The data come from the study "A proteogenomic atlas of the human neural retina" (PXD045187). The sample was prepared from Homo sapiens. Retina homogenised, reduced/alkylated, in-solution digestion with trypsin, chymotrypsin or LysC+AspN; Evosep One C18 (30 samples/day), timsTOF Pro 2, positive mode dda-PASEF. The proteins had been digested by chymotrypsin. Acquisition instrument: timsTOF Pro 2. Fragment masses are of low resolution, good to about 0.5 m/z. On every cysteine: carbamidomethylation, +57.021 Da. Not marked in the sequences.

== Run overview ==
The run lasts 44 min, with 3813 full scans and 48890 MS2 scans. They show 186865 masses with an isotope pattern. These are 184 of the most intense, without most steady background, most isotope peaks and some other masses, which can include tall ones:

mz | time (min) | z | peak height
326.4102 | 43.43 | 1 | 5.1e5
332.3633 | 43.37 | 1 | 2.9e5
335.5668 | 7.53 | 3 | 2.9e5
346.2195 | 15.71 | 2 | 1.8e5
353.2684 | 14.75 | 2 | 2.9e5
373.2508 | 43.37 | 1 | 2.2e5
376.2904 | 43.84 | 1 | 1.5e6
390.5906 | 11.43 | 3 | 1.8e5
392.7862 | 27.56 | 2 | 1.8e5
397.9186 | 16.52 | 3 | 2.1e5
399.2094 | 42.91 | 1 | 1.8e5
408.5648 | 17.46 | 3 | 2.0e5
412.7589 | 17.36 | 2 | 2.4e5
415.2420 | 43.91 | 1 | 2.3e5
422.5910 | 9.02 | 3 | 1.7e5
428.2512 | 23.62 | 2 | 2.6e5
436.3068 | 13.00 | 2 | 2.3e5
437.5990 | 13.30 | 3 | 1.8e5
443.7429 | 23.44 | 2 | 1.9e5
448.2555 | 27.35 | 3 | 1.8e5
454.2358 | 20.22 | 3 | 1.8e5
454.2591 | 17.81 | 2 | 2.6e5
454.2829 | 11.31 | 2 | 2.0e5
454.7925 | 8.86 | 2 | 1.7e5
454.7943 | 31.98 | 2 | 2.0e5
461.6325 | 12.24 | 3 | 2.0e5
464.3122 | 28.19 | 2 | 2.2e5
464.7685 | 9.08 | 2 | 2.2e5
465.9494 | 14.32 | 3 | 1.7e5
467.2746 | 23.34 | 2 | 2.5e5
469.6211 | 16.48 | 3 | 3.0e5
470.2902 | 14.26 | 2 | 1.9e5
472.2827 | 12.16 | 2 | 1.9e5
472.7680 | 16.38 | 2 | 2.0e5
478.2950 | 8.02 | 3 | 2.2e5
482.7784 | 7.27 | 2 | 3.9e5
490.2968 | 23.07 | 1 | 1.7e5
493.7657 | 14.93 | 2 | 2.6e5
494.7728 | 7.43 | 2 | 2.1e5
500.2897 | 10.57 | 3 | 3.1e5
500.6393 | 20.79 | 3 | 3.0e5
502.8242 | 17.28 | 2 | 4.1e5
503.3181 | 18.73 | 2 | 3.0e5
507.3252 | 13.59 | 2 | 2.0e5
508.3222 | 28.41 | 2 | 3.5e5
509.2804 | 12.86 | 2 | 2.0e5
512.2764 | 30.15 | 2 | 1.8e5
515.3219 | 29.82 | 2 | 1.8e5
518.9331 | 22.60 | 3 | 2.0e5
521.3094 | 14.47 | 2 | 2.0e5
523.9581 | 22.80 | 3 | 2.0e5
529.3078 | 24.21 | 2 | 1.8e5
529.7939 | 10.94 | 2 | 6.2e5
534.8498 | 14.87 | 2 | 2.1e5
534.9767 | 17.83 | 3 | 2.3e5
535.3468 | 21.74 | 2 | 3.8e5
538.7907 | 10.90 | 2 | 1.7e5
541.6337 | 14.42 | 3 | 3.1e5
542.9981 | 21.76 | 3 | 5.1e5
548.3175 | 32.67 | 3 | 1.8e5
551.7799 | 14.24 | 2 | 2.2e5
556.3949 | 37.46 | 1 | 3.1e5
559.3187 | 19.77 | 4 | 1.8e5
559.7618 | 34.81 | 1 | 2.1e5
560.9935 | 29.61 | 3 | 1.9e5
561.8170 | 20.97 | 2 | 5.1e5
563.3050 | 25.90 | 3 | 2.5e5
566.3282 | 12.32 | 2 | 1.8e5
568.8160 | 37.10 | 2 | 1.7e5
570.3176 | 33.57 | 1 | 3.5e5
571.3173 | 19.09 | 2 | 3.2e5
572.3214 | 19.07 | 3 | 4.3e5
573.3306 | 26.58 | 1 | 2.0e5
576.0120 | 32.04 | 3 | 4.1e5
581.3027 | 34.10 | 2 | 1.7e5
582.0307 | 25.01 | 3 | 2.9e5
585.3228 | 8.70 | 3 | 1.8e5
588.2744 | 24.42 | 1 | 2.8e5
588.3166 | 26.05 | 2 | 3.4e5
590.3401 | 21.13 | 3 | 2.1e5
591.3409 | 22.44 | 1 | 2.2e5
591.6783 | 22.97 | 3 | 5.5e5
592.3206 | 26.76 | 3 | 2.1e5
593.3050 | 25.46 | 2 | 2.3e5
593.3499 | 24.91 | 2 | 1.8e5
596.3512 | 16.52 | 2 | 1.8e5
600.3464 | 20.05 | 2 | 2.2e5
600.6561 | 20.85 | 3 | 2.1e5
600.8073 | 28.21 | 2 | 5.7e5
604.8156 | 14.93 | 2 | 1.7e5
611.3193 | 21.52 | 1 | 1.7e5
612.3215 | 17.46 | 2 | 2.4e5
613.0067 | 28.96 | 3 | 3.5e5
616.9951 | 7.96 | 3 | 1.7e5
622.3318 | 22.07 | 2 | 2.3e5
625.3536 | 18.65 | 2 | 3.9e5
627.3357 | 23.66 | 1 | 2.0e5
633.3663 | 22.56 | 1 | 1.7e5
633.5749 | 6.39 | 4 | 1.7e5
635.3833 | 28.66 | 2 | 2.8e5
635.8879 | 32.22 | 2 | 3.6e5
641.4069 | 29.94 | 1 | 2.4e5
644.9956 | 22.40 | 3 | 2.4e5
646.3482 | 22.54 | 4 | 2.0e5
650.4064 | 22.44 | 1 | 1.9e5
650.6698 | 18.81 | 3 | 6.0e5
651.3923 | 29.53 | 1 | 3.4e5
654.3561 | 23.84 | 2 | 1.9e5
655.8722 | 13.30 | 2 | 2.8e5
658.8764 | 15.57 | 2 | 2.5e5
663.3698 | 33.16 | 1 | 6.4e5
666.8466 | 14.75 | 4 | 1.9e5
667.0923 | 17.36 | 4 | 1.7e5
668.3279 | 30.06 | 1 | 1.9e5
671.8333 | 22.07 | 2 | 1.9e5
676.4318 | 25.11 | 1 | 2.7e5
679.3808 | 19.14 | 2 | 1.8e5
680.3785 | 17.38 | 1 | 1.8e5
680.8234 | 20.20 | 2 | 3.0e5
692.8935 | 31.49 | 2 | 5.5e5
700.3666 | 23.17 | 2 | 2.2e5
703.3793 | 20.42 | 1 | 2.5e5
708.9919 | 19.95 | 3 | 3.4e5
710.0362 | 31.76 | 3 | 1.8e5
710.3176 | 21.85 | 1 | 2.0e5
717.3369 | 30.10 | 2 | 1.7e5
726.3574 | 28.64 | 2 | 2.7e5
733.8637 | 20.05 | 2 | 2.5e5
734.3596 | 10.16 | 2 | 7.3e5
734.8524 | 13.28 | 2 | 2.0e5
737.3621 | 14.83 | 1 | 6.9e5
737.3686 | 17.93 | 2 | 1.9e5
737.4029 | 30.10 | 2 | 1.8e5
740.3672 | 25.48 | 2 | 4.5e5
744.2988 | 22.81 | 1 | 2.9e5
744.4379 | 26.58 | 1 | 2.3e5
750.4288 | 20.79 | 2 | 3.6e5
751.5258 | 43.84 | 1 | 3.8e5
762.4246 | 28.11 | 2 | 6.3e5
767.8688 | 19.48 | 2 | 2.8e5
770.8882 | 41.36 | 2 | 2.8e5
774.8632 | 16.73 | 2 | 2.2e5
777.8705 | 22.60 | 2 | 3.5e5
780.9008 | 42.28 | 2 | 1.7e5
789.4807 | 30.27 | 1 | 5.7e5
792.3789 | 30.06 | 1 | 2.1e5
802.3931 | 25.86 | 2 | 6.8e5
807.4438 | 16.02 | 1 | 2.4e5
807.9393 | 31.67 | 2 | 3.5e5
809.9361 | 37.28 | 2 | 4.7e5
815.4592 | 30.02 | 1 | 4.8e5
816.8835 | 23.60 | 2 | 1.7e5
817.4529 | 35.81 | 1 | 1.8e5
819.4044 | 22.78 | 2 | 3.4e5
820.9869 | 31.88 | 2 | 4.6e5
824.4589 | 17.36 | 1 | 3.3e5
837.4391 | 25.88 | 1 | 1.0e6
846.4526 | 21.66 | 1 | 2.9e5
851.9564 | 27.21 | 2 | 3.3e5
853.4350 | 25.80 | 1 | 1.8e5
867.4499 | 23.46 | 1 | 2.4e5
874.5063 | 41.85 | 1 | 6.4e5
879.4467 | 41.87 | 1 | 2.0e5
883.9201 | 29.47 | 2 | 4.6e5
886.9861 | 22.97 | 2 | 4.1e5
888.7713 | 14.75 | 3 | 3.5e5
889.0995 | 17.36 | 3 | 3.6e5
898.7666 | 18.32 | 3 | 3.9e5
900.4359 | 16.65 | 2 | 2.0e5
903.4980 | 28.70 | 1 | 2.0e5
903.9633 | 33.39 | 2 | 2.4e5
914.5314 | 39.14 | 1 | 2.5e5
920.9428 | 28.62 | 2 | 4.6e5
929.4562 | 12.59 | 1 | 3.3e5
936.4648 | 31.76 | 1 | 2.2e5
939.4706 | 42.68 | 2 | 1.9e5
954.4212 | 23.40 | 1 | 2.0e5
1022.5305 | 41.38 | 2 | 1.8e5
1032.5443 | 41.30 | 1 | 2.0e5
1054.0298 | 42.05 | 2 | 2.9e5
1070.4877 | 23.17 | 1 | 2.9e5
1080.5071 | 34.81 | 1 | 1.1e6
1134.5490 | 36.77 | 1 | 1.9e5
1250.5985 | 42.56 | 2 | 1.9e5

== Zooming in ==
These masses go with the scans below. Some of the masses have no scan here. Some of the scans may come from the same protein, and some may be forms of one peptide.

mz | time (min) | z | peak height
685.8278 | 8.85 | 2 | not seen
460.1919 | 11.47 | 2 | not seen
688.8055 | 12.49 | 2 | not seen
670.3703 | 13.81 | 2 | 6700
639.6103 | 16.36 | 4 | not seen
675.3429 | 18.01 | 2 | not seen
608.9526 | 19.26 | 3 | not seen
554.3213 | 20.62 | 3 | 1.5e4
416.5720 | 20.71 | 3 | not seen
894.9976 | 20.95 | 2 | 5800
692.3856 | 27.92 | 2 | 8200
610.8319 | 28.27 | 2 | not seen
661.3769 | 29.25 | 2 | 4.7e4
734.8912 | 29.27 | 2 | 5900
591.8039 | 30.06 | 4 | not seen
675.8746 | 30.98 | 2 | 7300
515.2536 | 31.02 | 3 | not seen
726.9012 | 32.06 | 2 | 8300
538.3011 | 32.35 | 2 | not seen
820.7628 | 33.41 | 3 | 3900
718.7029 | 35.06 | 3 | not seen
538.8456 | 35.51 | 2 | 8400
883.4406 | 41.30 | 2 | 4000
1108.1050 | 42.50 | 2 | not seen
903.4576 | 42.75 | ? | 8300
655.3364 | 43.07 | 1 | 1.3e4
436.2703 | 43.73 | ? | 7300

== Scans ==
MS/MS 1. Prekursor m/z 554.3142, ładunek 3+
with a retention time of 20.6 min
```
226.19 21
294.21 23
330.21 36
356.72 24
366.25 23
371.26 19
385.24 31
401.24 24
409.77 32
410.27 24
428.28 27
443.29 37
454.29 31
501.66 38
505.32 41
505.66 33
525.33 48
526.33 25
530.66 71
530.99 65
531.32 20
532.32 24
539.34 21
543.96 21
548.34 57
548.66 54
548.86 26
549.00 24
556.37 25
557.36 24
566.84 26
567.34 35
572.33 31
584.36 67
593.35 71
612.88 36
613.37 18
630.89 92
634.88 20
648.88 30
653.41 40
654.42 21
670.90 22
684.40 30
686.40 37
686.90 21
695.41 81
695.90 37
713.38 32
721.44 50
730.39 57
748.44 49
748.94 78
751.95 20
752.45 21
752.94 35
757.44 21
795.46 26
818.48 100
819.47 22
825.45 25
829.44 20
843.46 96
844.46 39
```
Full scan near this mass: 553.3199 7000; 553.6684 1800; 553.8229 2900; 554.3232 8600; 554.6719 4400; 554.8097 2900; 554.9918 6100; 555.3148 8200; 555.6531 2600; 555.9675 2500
Putative peptide: ASIEKGGSLPKVEAKF, secure, 99%
Source protein: Nucleophosmin (NPM1, P06748)
Explained peaks:
- y2, 294.21
- b8-H2O²⁺, 356.72
- b4, 401.24
- p-H2O³⁺, 548.34
- y11²⁺, 566.84
- b12²⁺, 584.36
- y5, 593.35
- y12²⁺, 630.89
- b13²⁺, 648.88
- b14²⁺, 684.40
- y13²⁺, 695.41
- y6, 721.44
- b8, 730.39
- b15²⁺, 748.44
- y14²⁺, 751.95
- y15²⁺, 795.46
- y7, 818.48
- y7 isotope, 819.47
- b9-H2O, 825.45
- b9, 843.46
- b9 isotope, 844.46

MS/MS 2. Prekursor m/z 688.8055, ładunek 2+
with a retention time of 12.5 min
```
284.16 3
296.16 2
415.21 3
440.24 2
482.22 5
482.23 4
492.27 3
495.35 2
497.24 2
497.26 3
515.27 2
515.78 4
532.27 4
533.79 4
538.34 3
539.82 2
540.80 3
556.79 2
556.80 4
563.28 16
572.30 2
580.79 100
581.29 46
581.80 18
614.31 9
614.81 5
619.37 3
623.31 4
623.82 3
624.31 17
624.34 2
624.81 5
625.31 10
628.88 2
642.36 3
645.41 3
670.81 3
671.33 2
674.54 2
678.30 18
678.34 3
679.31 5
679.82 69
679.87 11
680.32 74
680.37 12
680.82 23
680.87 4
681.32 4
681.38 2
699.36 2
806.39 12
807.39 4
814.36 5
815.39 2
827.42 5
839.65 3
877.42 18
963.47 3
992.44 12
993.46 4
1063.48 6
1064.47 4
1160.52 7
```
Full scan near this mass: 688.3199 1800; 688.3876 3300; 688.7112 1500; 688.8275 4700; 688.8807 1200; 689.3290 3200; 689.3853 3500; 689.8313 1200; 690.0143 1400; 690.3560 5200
Putative peptide: ESPADAKDAARDM, secure, 99%
Source protein: RNA-binding motif protein, X chromosome (RBMX, P38159) (or a close relative)
Explained peaks:
- b3-H2O, 296.16
- b5-H2O, 482.22
- y4, 492.27
- y10²⁺, 532.27
- y5, 563.28
- y11²⁺, 580.79
- b12²⁺, 614.31
- y12²⁺, 624.31
- a7, 671.33
- y6, 678.30
- p-H2O²⁺, 679.82
- b7, 699.36
- y7, 806.39
- y7 isotope, 807.39
- b8, 814.36
- b8 isotope, 815.39
- y8, 877.42
- y9, 992.44
- y9 isotope, 993.46
- y10, 1063.48
- y10 isotope, 1064.47
- y11, 1160.52

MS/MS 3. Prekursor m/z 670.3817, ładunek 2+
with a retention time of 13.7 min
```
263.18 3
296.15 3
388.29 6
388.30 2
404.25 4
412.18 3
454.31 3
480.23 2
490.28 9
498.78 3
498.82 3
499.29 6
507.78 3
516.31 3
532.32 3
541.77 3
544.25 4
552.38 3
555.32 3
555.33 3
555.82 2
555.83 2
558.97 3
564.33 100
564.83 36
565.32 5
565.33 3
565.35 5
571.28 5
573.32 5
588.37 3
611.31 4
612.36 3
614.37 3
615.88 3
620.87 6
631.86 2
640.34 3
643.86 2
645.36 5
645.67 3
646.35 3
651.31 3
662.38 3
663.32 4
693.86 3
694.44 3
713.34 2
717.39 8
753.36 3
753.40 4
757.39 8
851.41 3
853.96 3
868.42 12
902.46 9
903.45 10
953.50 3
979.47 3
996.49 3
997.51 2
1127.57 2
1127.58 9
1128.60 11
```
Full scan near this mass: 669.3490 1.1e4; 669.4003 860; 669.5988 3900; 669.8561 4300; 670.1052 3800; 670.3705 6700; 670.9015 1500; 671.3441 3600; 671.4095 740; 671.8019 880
Putative peptide: VIPKNAAEEQKL, secure, 99%
Source protein: PRKR-interacting protein 1 (PRKRIP1, Q9H875)
Explained peaks:
- y3, 388.29
- y4-H2O, 499.29
- b5, 552.38
- y10²⁺, 564.33
- b7, 694.44
- y6, 717.39
- y8, 902.46
- y10, 1127.58

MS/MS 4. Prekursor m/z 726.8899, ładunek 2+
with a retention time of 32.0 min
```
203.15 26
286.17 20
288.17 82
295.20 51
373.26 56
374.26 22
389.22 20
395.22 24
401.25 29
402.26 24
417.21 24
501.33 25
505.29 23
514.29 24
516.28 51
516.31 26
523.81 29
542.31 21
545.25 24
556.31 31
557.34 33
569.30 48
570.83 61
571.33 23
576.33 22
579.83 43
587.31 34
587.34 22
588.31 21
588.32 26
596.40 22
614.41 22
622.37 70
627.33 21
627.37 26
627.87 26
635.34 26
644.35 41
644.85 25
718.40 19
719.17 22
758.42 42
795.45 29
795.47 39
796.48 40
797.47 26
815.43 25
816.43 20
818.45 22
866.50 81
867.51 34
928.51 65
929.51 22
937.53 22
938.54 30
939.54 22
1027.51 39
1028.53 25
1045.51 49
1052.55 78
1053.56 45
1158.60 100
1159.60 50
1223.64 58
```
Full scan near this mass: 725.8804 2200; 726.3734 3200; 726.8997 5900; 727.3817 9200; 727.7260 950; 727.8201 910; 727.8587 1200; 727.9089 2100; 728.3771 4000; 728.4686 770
Putative peptide: MVGLDAAGKTTILY, secure, 99%
Source protein: ADP-ribosylation factor 1 (ARF1, P84077) (or a close relative)
Explained peaks:
- a2, 203.15
- b3, 288.17
- y2, 295.20
- a4, 373.26
- b4, 401.25
- b5, 516.28
- b6-H2O, 569.30
- b12²⁺, 579.83
- b6, 587.31
- y7, 795.47
- a9, 815.43
- y8, 866.50
- y8 isotope, 867.51
- y9, 937.53
- b11-H2O, 1027.51
- b11, 1045.51
- y10, 1052.55
- y10 isotope, 1053.56
- b12, 1158.60
- b12 isotope, 1159.60

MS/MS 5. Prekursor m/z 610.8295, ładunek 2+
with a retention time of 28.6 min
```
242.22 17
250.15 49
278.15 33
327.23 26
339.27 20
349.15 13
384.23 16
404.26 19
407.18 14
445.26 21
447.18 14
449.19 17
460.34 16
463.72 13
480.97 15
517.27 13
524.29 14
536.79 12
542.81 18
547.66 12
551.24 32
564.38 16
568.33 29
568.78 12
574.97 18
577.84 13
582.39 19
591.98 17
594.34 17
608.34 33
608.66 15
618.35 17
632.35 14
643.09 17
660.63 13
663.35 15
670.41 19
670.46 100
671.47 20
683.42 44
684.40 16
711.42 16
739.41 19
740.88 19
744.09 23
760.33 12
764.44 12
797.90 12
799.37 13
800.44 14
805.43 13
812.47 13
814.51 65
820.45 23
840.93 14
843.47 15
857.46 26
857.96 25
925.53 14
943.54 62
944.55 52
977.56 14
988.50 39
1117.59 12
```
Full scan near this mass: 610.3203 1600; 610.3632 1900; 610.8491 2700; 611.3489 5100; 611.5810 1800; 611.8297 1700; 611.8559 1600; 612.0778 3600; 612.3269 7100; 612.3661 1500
Putative peptide: NYEGSPIKVTL, secure, 99%
Source protein: Nucleophosmin (NPM1, P06748)
Explained peaks:
- a2, 250.15
- b2, 278.15
- b3, 407.18
- b4-NH3, 447.18
- y4, 460.34
- b5, 551.24
- y6, 670.46
- y6 isotope, 671.47
- y8, 814.51
- y9-H2O, 925.53
- y9, 943.54
- b9, 988.50

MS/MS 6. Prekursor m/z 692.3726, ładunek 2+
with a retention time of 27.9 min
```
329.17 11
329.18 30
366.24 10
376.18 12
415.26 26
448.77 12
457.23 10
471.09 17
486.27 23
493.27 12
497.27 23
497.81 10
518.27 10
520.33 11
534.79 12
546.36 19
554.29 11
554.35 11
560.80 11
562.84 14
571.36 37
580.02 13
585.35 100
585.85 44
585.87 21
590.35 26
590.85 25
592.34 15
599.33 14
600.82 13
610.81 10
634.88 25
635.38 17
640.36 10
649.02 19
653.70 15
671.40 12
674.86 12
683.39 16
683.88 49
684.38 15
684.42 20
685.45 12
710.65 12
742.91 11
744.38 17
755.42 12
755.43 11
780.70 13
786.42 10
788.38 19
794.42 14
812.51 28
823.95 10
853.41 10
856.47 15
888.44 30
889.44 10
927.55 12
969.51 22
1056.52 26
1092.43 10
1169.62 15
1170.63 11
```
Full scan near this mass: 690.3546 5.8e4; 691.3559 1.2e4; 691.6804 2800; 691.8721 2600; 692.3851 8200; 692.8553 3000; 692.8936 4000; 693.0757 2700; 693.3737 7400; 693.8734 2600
Putative peptide: DVGGQDKIRPLW, secure, 99%
Source protein: ADP-ribosylation factor 1 (ARF1, P84077) (or a close relative)
Explained peaks:
- b4, 329.18
- y3, 415.26
- b5, 457.23
- y4-NH3 or b6-H2O, 554.29
- y4, 571.36
- y10²⁺, 585.35
- y11²⁺, 634.88
- y5, 684.42
- y6, 812.51
- y7, 927.55
- b9, 969.51
- y10, 1169.62
- y10 isotope, 1170.63

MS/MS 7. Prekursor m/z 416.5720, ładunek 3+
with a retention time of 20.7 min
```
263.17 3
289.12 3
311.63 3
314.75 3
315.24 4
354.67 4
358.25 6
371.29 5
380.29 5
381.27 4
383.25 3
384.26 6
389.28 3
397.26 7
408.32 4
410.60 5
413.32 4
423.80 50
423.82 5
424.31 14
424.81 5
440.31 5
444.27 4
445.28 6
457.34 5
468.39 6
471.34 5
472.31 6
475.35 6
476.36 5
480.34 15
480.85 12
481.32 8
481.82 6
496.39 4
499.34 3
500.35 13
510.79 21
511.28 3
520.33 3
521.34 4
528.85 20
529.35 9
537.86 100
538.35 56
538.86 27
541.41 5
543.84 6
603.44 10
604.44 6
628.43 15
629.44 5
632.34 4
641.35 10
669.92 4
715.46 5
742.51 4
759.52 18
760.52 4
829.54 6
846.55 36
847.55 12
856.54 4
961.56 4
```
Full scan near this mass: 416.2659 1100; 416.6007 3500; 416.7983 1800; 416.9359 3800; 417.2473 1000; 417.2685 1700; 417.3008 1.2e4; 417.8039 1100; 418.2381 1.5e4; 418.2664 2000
Putative peptide: (+42.01)-MDLSGVKKKSL, secure, 99%
Source protein: RNA-binding protein with serine-rich domain 1 (RNPS1, Q15287)
Explained peaks:
- b2, 289.12
- y7²⁺, 380.29
- y8²⁺, 423.80
- y4-H2O, 457.34
- y4, 475.35
- y9²⁺, 480.34
- y10-H2O²⁺, 528.85
- y10²⁺, 537.86
- y5, 603.44
- y7, 759.52
- y7 isotope, 760.52
- y8, 846.55
- y8 isotope, 847.55

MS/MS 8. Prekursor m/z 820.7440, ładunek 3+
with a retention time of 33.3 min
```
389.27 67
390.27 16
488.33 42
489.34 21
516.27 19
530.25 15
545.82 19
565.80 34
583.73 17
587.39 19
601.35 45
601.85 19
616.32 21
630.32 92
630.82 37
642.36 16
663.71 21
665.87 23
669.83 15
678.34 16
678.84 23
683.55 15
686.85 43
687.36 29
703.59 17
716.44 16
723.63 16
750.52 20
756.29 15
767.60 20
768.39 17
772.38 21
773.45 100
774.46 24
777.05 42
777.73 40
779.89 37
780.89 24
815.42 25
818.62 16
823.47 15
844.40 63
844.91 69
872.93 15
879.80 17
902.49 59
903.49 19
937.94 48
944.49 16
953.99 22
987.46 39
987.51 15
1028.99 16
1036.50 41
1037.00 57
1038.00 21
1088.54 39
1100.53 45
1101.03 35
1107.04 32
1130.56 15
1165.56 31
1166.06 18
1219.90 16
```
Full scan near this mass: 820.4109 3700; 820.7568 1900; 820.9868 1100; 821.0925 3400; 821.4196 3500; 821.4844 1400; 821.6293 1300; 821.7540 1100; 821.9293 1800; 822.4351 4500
Putative peptide: TTQNQKSQDVELWEGEVVKEL, secure, 99%
Source protein: LIM domain and actin-binding protein 1 (LIMA1, Q9UHB6)
Explained peaks:
- y3, 389.27
- y3 isotope, 390.27
- y4, 488.33
- b9²⁺, 516.27
- b10²⁺, 565.80
- y5, 587.39
- y10²⁺, 601.35
- b11²⁺ or y16³⁺, 630.32
- y11²⁺, 665.87
- b12²⁺, 686.85
- y6, 716.44
- y7, 773.45
- y7 isotope, 774.46
- b13²⁺, 779.89
- b14²⁺, 844.40
- b15²⁺, 872.93
- y8, 902.49
- y8 isotope, 903.49
- y16²⁺, 944.49
- b17²⁺, 987.46
- b18²⁺, 1037.00
- y9, 1088.54
- b19²⁺, 1100.53
- b10, 1130.56
- b20²⁺, 1165.56

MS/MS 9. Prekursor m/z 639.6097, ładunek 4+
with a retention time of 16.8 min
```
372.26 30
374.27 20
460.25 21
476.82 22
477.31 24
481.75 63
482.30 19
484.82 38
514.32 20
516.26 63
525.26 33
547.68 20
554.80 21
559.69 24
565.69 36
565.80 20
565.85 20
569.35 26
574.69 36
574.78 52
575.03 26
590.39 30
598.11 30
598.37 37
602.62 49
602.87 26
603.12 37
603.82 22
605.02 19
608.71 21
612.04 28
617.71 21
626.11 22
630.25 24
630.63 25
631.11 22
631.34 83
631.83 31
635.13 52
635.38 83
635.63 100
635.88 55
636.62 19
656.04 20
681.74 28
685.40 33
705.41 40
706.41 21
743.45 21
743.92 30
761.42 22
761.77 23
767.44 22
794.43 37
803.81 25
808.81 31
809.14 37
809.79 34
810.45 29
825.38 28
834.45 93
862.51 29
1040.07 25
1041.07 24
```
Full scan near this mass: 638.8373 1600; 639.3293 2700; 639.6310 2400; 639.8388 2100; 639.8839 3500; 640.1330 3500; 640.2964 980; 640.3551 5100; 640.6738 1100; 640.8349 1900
Putative peptide: KKQEKTPKTPKGPSSVEDIKAKM, secure, 99%
Source protein: Nucleophosmin (NPM1, P06748)
Explained peaks:
- b6²⁺, 372.26
- y4-NH3, 460.25
- y4, 477.31
- b8²⁺, 484.82
- b4, 514.32
- y5, 590.39
- y11²⁺, 603.12
- y12²⁺, 631.34
- p-H2O⁴⁺, 635.38
- y6, 705.41
- y6 isotope, 706.41
- b6, 743.45
- y14²⁺, 743.92
- y15²⁺, 794.43
- y7, 834.45
- b19²⁺, 1040.07

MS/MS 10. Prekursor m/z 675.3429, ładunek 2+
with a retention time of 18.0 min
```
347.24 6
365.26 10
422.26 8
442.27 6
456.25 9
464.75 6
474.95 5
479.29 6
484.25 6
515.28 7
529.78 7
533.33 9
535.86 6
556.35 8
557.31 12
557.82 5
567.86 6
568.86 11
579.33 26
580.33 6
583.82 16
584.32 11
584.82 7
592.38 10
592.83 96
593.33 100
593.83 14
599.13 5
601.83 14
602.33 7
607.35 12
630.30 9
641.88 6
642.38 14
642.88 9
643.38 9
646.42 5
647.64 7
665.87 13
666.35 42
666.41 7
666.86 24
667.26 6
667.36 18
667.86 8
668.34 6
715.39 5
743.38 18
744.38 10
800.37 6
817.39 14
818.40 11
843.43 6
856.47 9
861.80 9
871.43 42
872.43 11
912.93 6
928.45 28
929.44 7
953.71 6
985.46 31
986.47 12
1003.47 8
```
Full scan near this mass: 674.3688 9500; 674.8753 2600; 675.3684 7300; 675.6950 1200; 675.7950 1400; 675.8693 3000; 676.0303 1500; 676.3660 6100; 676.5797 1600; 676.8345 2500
Putative peptide: (+42.01)-SQTRDLQGGKAF, secure, 99%
Source protein: Allograft inflammatory factor 1 (AIF1, P55008)
Explained peaks:
- y3-H2O, 347.24
- y3, 365.26
- y4, 422.26
- y5, 479.29
- b4, 515.28
- b10²⁺, 557.31
- b11²⁺, 592.83
- a5, 602.33
- y6, 607.35
- b5, 630.30
- p-H2O²⁺, 666.35
- a6, 715.39
- b6, 743.38
- b6 isotope, 744.38
- y8-H2O, 817.39
- a7, 843.43
- b7, 871.43
- b7 isotope, 872.43
- b8, 928.45
- b8 isotope, 929.44
- b9, 985.46
- b9 isotope, 986.47

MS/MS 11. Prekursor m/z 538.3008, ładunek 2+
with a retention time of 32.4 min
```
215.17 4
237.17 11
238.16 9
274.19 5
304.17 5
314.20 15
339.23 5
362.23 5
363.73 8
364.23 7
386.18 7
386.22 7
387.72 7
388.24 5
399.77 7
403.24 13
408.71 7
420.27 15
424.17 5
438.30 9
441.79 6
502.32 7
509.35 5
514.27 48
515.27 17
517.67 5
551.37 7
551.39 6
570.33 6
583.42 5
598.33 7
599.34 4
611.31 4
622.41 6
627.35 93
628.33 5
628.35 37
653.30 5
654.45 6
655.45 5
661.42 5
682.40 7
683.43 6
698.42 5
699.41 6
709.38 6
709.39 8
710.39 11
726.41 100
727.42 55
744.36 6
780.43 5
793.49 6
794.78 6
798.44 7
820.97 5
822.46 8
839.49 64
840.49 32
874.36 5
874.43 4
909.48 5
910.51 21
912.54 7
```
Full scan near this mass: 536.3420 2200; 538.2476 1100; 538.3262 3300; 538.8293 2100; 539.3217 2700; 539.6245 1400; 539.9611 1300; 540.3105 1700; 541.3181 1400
Putative peptide: KCPQIVIAF, secure, 99%
Source protein: Chromobox protein homolog 3 (CBX3, Q13185) (or a close relative)
Explained peaks:
- y2, 237.17
- b5²⁺, 314.20
- b3, 386.18
- b7²⁺, 420.27
- b4, 514.27
- b4 isotope, 515.27
- b5, 627.35
- b5 isotope, 628.33
- a6, 698.42
- b6-NH3, 709.39
- b6, 726.41
- b6 isotope, 727.42
- b7-NH3, 822.46
- b7, 839.49
- b7 isotope, 840.49
- b8, 910.51

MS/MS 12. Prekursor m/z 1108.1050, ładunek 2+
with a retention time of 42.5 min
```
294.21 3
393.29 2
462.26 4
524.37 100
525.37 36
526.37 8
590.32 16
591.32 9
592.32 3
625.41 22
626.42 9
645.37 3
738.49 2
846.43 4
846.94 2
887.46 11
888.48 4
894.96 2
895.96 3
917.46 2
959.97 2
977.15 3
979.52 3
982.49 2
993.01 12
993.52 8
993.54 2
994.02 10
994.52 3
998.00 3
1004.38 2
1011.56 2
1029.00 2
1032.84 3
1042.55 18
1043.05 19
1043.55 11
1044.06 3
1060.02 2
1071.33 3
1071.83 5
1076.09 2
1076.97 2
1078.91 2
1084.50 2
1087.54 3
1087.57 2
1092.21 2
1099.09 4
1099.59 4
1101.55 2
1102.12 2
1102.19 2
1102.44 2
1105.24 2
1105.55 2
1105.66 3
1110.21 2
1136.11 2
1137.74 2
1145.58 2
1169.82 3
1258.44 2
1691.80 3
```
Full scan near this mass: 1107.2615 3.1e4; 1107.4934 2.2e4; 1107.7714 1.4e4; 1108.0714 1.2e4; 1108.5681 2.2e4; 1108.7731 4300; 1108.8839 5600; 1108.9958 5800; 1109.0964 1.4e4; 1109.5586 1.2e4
Putative peptide: KM(+15.99)SVQPTVSLGGFEITPPVVL, secure, 99%
Source protein: Nucleophosmin (NPM1, P06748)
Explained peaks:
- b4, 462.26
- y5, 524.37
- y5 isotope, 525.37
- b5, 590.32
- y6, 625.41
- y6 isotope, 626.42
- y7, 738.49
- b16²⁺, 846.43
- b8, 887.46
- b8 isotope, 888.48
- b17²⁺, 894.96
- b19²⁺, 993.01
- b20²⁺, 1043.05
- b10, 1087.54
- p-H2O²⁺, 1099.09
- b16, 1691.80

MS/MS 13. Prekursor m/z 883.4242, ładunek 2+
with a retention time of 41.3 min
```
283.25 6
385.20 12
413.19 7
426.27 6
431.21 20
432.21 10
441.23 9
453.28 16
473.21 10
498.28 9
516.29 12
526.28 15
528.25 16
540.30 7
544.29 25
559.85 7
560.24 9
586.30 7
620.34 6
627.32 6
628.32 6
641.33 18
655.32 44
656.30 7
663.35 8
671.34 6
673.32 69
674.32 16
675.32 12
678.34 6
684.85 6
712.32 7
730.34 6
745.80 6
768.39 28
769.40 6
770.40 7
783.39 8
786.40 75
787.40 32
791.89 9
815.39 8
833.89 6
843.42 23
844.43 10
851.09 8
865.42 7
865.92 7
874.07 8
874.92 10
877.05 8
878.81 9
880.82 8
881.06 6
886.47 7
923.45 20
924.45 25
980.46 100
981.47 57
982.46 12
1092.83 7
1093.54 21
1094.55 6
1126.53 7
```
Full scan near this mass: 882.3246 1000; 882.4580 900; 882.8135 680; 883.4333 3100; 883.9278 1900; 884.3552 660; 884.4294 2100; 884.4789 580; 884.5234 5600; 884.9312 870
Putative peptide: SLDDLEIGPGQLSSSTF, secure, 99%
Source protein: LIM domain and actin-binding protein 1 (LIMA1, Q9UHB6)
Explained peaks:
- b4-H2O, 413.19
- b4, 431.21
- y4, 441.23
- a5, 516.29
- b5-H2O, 526.28
- y5, 528.25
- b5, 544.29
- y6, 641.33
- b6-H2O, 655.32
- b6, 673.32
- b6 isotope, 674.32
- b7-H2O, 768.39
- b7, 786.40
- b7 isotope, 787.40
- a8, 815.39
- b8, 843.42
- b8 isotope, 844.43
- y9, 923.45
- y10, 980.46
- y10 isotope, 981.47
- y11, 1093.54
- y11 isotope, 1094.55

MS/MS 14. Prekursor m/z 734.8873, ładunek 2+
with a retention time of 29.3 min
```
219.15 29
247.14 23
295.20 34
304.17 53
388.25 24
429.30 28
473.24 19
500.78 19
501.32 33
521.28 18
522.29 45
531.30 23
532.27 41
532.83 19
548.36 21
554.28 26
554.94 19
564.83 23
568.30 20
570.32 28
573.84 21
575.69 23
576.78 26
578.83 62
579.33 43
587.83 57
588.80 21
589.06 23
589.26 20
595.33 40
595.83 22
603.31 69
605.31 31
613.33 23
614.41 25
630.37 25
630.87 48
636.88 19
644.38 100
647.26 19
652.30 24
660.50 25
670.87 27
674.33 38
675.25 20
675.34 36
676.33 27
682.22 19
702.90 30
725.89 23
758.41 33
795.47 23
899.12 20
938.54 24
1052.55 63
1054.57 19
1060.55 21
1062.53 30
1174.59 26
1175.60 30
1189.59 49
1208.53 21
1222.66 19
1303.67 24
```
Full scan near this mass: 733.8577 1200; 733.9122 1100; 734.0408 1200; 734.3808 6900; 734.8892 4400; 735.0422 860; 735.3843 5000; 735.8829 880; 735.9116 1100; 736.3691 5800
Relative to scan 4, the neutral mass is about 15.99 Da heavier. Recurring here: that scan's y2, y7 and y10. Moved by the same mass, divided by the ion's charge: that scan's b3 to 304.17, b5 to 532.27, b6 to 603.31, b12 to 1174.59, b12²⁺ to 587.83.
Putative peptide: M(+15.99)VGLDAAGKTTILY, secure, 99%
Source protein: ADP-ribosylation factor 1 (ARF1, P84077) (or a close relative)
Explained peaks:
- a2, 219.15
- b2, 247.14
- y2, 295.20
- b3, 304.17
- b11²⁺, 531.30
- b5, 532.27
- b12²⁺, 587.83
- b6, 603.31
- b13²⁺, 644.38
- b7, 674.33
- b7 isotope, 675.25
- p-H2O²⁺, 725.89
- y7, 795.47
- y10, 1052.55
- b12, 1174.59
- y12, 1222.66

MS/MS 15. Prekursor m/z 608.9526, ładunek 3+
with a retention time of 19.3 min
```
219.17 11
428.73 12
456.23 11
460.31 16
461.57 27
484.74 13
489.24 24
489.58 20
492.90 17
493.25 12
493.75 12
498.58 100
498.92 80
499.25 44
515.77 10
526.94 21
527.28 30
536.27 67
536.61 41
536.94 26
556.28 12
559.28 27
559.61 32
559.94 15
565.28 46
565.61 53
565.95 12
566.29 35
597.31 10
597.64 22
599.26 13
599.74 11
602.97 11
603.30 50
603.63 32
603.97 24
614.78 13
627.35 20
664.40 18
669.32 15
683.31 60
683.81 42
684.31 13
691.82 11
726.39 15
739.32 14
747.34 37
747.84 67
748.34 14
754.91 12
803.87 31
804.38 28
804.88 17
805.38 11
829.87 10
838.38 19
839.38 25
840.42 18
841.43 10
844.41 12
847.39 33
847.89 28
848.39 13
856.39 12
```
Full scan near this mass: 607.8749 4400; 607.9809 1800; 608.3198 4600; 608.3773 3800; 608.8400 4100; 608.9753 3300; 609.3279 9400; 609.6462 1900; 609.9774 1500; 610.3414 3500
Putative peptide: HFKVDNDENEHQLSL, secure, 99%
Source protein: Nucleophosmin (NPM1, P06748)
Explained peaks:
- y2, 219.17
- b7²⁺, 428.73
- y4, 460.31
- b8²⁺, 493.25
- b12³⁺, 498.58
- b13³⁺, 536.27
- b14³⁺, 565.61
- y5, 597.31
- y10²⁺, 599.74
- p-H2O³⁺, 603.30
- b10²⁺, 614.78
- b5, 627.35
- b11²⁺, 683.31
- y6, 726.39
- b12²⁺, 747.34
- b13²⁺, 803.87
- b14-H2O²⁺ or b7-H2O, 838.38
- y14²⁺, 844.41
- b14²⁺, 847.39
- b7, 856.39

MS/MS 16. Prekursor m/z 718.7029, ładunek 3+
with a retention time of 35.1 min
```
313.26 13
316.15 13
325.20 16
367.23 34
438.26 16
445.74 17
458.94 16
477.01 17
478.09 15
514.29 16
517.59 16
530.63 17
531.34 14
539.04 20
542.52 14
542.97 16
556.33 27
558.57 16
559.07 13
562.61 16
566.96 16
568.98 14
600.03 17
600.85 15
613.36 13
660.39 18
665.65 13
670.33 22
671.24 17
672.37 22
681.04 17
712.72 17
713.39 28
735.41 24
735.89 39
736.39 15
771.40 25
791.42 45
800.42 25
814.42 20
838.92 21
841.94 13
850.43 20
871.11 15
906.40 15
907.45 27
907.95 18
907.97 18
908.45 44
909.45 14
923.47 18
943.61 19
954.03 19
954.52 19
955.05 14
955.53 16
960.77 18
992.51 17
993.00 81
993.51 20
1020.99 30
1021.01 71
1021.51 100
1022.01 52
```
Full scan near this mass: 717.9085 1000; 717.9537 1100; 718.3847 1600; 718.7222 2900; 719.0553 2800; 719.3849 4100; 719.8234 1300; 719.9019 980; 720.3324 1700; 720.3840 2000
Putative peptide: IGGLNTETNEKALEAVFGKY, secure, 99%
Source protein: RNA-binding motif protein, X chromosome (RBMX, P38159)
Explained peaks:
- y3, 367.23
- b5-NH3, 438.26
- y4, 514.29
- b6, 556.33
- y5, 613.36
- y13²⁺, 735.41
- b15²⁺, 771.40
- y15²⁺, 850.43
- y16²⁺, 907.45
- y18²⁺, 992.51
- y19²⁺, 1021.51

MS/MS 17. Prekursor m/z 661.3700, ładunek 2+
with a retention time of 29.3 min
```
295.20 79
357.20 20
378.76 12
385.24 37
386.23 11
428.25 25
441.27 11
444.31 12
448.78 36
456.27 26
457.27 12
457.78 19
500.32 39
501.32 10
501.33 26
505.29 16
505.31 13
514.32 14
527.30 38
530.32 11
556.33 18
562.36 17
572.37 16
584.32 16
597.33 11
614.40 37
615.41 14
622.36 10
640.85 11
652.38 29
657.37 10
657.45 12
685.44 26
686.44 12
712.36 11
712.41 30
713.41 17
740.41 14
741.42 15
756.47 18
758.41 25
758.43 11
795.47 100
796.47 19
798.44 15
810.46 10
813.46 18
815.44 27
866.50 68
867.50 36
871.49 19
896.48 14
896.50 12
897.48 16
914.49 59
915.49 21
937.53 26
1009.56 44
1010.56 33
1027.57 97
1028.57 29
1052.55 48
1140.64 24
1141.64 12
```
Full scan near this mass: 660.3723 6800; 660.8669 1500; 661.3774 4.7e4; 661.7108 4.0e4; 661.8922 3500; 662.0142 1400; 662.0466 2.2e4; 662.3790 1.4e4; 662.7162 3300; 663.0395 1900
Relative to scan 4, the neutral mass is about 131.04 Da lighter. The peaks in common include scan 4's y2, y7, y8, y9 and y10. Moved by the same mass: that scan's b5 to 385.24 (b4 here), b6 to 456.27 (b5 here), b11 to 914.49 (b10 here), b12 to 1027.57 (b11 here).
Putative peptide: VGLDAAGKTTILY, secure, 99%
Source protein: ADP-ribosylation factor 1 (ARF1, P84077) (or a close relative)
Explained peaks:
- y2, 295.20
- a4, 357.20
- b4, 385.24
- b4 isotope, 386.23
- a5, 428.25
- b5, 456.27
- b6, 527.30
- a7, 556.33
- b7, 584.32
- p-H2O²⁺, 652.38
- b8, 712.41
- b8 isotope, 713.41
- y7, 795.47
- b9, 813.46
- y8, 866.50
- y8 isotope, 867.50
- b10-H2O, 896.48
- b10-NH3, 897.48
- b10, 914.49
- b10 isotope, 915.49
- y9, 937.53
- b11-H2O, 1009.56
- b11-H2O isotope, 1010.56
- b11, 1027.57
- b11 isotope, 1028.57
- y10, 1052.55
- b12, 1140.64
- b12 isotope, 1141.64

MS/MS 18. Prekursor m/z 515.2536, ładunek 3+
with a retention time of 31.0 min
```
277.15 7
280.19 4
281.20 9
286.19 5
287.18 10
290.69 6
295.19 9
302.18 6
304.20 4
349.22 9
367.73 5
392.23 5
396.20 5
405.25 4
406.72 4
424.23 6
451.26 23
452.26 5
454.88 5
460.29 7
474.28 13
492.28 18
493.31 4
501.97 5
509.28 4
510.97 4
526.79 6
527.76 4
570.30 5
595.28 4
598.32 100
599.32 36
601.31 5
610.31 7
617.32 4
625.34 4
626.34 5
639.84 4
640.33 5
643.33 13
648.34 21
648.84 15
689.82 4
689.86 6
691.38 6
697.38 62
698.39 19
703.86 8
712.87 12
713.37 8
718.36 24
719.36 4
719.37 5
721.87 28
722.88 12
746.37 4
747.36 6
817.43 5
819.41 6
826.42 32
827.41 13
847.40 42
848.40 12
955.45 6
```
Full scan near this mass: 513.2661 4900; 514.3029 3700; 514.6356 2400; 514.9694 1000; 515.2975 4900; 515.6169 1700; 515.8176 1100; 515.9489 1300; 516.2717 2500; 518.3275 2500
Putative peptide: TFRSPEEVFREF, secure, 99%
Source protein: DnaJ homolog subfamily B member 2 (DNAJB2, P25686)
Explained peaks:
- y2-H2O, 277.15
- y2, 295.19
- y5²⁺, 349.22
- b3, 405.25
- b7²⁺, 424.23
- y3, 451.26
- y3 isotope, 452.26
- b4, 492.28
- b4 isotope, 493.31
- y8²⁺, 526.79
- y9²⁺, 570.30
- y4, 598.32
- y4 isotope, 599.32
- b10²⁺, 625.34
- y10²⁺, 648.34
- b11²⁺, 689.86
- y5, 697.38
- y5 isotope, 698.39
- y11-H2O²⁺, 712.87
- b6, 718.36
- b6 isotope, 719.36
- y11²⁺, 721.87
- y6, 826.42
- y6 isotope, 827.41
- b7, 847.40
- b7 isotope, 848.40
- y7, 955.45

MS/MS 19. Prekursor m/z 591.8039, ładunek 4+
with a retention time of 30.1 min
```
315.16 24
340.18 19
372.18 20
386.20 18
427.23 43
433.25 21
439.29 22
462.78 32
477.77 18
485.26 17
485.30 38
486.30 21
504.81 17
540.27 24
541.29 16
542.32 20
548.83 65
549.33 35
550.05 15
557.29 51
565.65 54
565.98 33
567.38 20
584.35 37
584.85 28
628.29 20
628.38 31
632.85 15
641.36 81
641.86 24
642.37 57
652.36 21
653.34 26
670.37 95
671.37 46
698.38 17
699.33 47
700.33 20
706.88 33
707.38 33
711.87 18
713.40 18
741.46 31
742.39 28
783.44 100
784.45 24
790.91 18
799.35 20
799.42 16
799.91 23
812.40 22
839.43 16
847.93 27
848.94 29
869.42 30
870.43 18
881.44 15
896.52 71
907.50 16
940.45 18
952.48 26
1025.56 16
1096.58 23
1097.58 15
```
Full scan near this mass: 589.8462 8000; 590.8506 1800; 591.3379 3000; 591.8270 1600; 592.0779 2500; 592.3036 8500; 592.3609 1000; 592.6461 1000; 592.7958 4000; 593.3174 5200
Putative peptide: ANKQDLPNAMNAAEITDKLGLH, secure, 99%
Source protein: ADP-ribosylation factor 1 (ARF1, P84077) (or a close relative)
Explained peaks:
- y4, 439.29
- b5-NH3, 540.27
- b10²⁺, 542.32
- y10²⁺, 548.83
- b5, 557.29
- y16³⁺, 565.65
- y5, 567.38
- y11²⁺, 584.35
- y12²⁺, 641.36
- b6-H2O, 652.36
- b6-NH3, 653.34
- b6 or b13²⁺, 670.37
- y13²⁺, 706.88
- y7, 783.44
- y7 isotope, 784.45
- y15²⁺, 799.35
- y16²⁺, 847.93
- b8, 881.44
- y8, 896.52
- b9, 952.48
- y9, 1025.56
- y10, 1096.58
- y10 isotope, 1097.58

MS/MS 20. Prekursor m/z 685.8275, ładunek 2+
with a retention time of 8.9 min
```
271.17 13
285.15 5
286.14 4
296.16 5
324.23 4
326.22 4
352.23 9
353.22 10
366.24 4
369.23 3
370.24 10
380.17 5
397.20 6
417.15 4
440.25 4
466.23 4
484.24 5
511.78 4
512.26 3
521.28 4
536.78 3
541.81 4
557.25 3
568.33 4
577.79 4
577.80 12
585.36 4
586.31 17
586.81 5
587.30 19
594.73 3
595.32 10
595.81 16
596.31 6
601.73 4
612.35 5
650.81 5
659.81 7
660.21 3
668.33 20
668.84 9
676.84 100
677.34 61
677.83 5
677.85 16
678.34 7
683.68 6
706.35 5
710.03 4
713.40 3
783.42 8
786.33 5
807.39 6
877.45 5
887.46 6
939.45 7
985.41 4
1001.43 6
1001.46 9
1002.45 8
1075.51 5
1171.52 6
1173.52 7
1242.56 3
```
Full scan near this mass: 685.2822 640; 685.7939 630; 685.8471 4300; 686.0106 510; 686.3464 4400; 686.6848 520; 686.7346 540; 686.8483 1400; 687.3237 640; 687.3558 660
Putative peptide: QAAVSKQSSSTNY, secure, 99%
Source protein: LIM domain and actin-binding protein 1 (LIMA1, Q9UHB6)
Explained peaks:
- b3, 271.17
- y2, 296.16
- b4-H2O, 352.23
- b4-NH3, 353.22
- b4, 370.24
- y3-NH3, 380.17
- y3, 397.20
- b5-NH3, 440.25
- y4-H2O, 466.23
- y4, 484.24
- b6-NH3, 568.33
- b6, 585.36
- y11²⁺ or b12-H2O²⁺, 586.31
- b12²⁺, 595.32
- p-H2O²⁺, 676.84
- b7, 713.40
- b8-NH3, 783.42
- y7, 786.33
- b9, 887.46
- y9, 1001.46
- b11, 1075.51
- y12, 1242.56

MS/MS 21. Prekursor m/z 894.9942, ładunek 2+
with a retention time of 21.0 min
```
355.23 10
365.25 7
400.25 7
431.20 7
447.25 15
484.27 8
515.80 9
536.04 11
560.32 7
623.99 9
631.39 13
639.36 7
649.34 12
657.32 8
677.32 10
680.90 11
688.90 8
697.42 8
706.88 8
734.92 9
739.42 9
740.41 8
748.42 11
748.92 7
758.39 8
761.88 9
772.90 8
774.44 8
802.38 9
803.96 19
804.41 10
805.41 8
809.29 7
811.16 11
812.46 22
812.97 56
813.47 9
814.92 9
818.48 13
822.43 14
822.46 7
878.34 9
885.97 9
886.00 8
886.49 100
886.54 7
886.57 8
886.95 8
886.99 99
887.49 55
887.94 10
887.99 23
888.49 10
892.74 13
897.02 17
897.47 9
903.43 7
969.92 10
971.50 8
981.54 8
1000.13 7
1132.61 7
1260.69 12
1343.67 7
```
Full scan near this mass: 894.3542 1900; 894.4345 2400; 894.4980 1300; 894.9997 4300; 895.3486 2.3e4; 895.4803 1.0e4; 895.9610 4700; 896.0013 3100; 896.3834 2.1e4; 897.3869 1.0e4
Putative peptide: QASIEKGGSLPKVEAKF, probable, 90%
Source protein: Nucleophosmin (NPM1, P06748)
Explained peaks:
- y3, 365.25
- b4, 400.25
- b6-H2O, 639.36
- b6, 657.32
- b7-NH3, 697.42
- y7, 818.48
- p-H2O²⁺, 885.97
- b10, 971.50
- y11, 1132.61
- y12, 1260.69

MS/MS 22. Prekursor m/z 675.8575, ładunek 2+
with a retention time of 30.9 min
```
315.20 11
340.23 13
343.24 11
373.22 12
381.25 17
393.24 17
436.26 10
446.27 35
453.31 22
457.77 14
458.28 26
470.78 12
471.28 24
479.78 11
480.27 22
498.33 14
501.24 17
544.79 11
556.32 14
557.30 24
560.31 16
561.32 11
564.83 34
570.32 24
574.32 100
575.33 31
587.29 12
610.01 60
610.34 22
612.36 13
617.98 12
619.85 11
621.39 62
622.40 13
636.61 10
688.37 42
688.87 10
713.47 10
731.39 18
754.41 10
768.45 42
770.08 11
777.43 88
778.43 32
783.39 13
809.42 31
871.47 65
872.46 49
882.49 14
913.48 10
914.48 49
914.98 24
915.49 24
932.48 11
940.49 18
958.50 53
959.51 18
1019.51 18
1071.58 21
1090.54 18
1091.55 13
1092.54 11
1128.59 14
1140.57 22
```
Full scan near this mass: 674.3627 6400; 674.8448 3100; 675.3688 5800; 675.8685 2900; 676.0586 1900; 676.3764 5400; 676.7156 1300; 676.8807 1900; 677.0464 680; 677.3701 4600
Putative peptide: KMSVQPTVSLGGF, secure, 99%
Source protein: Nucleophosmin (NPM1, P06748)
Explained peaks:
- y4, 393.24
- b4, 446.27
- y5, 480.27
- b5-H2O, 556.32
- b5-NH3, 557.30
- b11²⁺, 564.83
- b5, 574.32
- b5 isotope, 575.33
- b7-H2O, 754.41
- y8, 777.43
- y8 isotope, 778.43
- b8, 871.47
- b9-H2O, 940.49
- b9, 958.50
- b9 isotope, 959.51
- b10, 1071.58
- y11, 1091.55
- y11 isotope, 1092.54
- b11, 1128.59

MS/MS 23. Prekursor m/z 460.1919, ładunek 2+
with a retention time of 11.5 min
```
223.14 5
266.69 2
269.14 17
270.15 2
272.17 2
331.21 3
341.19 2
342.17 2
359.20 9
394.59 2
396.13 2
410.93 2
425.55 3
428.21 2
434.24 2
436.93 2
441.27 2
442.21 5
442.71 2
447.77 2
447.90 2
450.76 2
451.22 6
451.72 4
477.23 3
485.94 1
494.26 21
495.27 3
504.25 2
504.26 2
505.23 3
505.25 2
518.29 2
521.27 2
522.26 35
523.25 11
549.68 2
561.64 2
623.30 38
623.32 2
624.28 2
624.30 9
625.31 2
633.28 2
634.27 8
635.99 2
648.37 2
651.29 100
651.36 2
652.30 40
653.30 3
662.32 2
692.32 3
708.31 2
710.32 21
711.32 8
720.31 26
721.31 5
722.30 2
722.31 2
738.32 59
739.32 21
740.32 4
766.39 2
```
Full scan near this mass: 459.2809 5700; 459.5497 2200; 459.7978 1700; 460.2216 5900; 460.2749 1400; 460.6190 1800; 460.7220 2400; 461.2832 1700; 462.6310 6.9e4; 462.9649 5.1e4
Putative peptide: RDSYESY, secure, 99%
Source protein: RNA-binding motif protein, X chromosome (RBMX, P38159) (or a close relative)
Explained peaks:
- y2, 269.14
- a3, 331.21
- b3-NH3, 342.17
- b3, 359.20
- p-H2O²⁺, 451.22
- a4, 494.26
- b4-NH3, 505.23
- b4, 522.26
- b4 isotope, 523.25
- b5-NH3, 634.27
- b5, 651.29
- a6, 710.32
- b6-H2O, 720.31
- b6, 738.32
- b6 isotope, 739.32

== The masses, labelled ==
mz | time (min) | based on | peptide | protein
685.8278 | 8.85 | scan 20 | QAAVSKQSSSTNY | LIMA1
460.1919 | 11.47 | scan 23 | RDSYESY | RBMX (or a close relative)
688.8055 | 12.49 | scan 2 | ESPADAKDAARDM | RBMX (or a close relative)
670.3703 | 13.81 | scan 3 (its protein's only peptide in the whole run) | VIPKNAAEEQKL | PRKRIP1 (rests on one peptide)
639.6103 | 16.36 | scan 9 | KKQEKTPKTPKGPSSVEDIKAKM | NPM1
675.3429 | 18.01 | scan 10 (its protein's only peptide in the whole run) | (+42.01)-SQTRDLQGGKAF | AIF1 (rests on one peptide)
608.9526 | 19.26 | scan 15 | HFKVDNDENEHQLSL | NPM1
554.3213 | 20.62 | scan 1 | ASIEKGGSLPKVEAKF | NPM1
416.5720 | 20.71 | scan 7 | (+42.01)-MDLSGVKKKSL | RNPS1
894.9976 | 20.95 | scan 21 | QASIEKGGSLPKVEAKF | NPM1
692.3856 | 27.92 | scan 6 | DVGGQDKIRPLW | ARF1 (or a close relative)
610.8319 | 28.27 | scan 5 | NYEGSPIKVTL | NPM1
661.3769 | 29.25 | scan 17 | VGLDAAGKTTILY | ARF1 (or a close relative)
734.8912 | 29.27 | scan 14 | M(+15.99)VGLDAAGKTTILY | ARF1 (or a close relative)
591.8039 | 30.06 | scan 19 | ANKQDLPNAMNAAEITDKLGLH | ARF1 (or a close relative)
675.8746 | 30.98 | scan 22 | KMSVQPTVSLGGF | NPM1
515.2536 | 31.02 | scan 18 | TFRSPEEVFREF | DNAJB2
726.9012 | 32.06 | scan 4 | MVGLDAAGKTTILY | ARF1 (or a close relative)
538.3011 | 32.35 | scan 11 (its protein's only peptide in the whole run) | KCPQIVIAF | CBX3 (or a close relative) (rests on one peptide)
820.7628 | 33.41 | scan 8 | TTQNQKSQDVELWEGEVVKEL | LIMA1
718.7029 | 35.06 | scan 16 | IGGLNTETNEKALEAVFGKY | RBMX
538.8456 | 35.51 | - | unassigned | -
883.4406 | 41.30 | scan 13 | SLDDLEIGPGQLSSSTF | LIMA1
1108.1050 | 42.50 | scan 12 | KM(+15.99)SVQPTVSLGGFEITPPVVL | NPM1
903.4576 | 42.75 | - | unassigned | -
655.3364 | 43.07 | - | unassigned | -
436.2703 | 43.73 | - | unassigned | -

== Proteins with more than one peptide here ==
- Scans 1, 5, 9, 12, 15, 21 and 22: 7 peptides of Nucleophosmin (NPM1, P06748). These scans cover residues 30-44, 66-76, 80-100 and 229-268 of its 294 residues.
- Scans 2, 16 and 23: 3 peptides of RNA-binding motif protein, X chromosome (RBMX, P38159). These scans cover residues 12-31, 57-69 and 282-288 of its 391 residues. 2 of the peptides could also come from a close relative.
- Scans 4, 6, 14, 17 and 19: 4 peptides of ADP-ribosylation factor 1 (ARF1, P84077). These scans cover residues 22-35, 67-78 and 125-146 of its 181 residues. Each could also come from a close relative.
- Scans 8, 13 and 20: 3 peptides of LIM domain and actin-binding protein 1 (LIMA1, Q9UHB6). These scans cover residues 230-246, 275-287 and 720-740 of its 759 residues.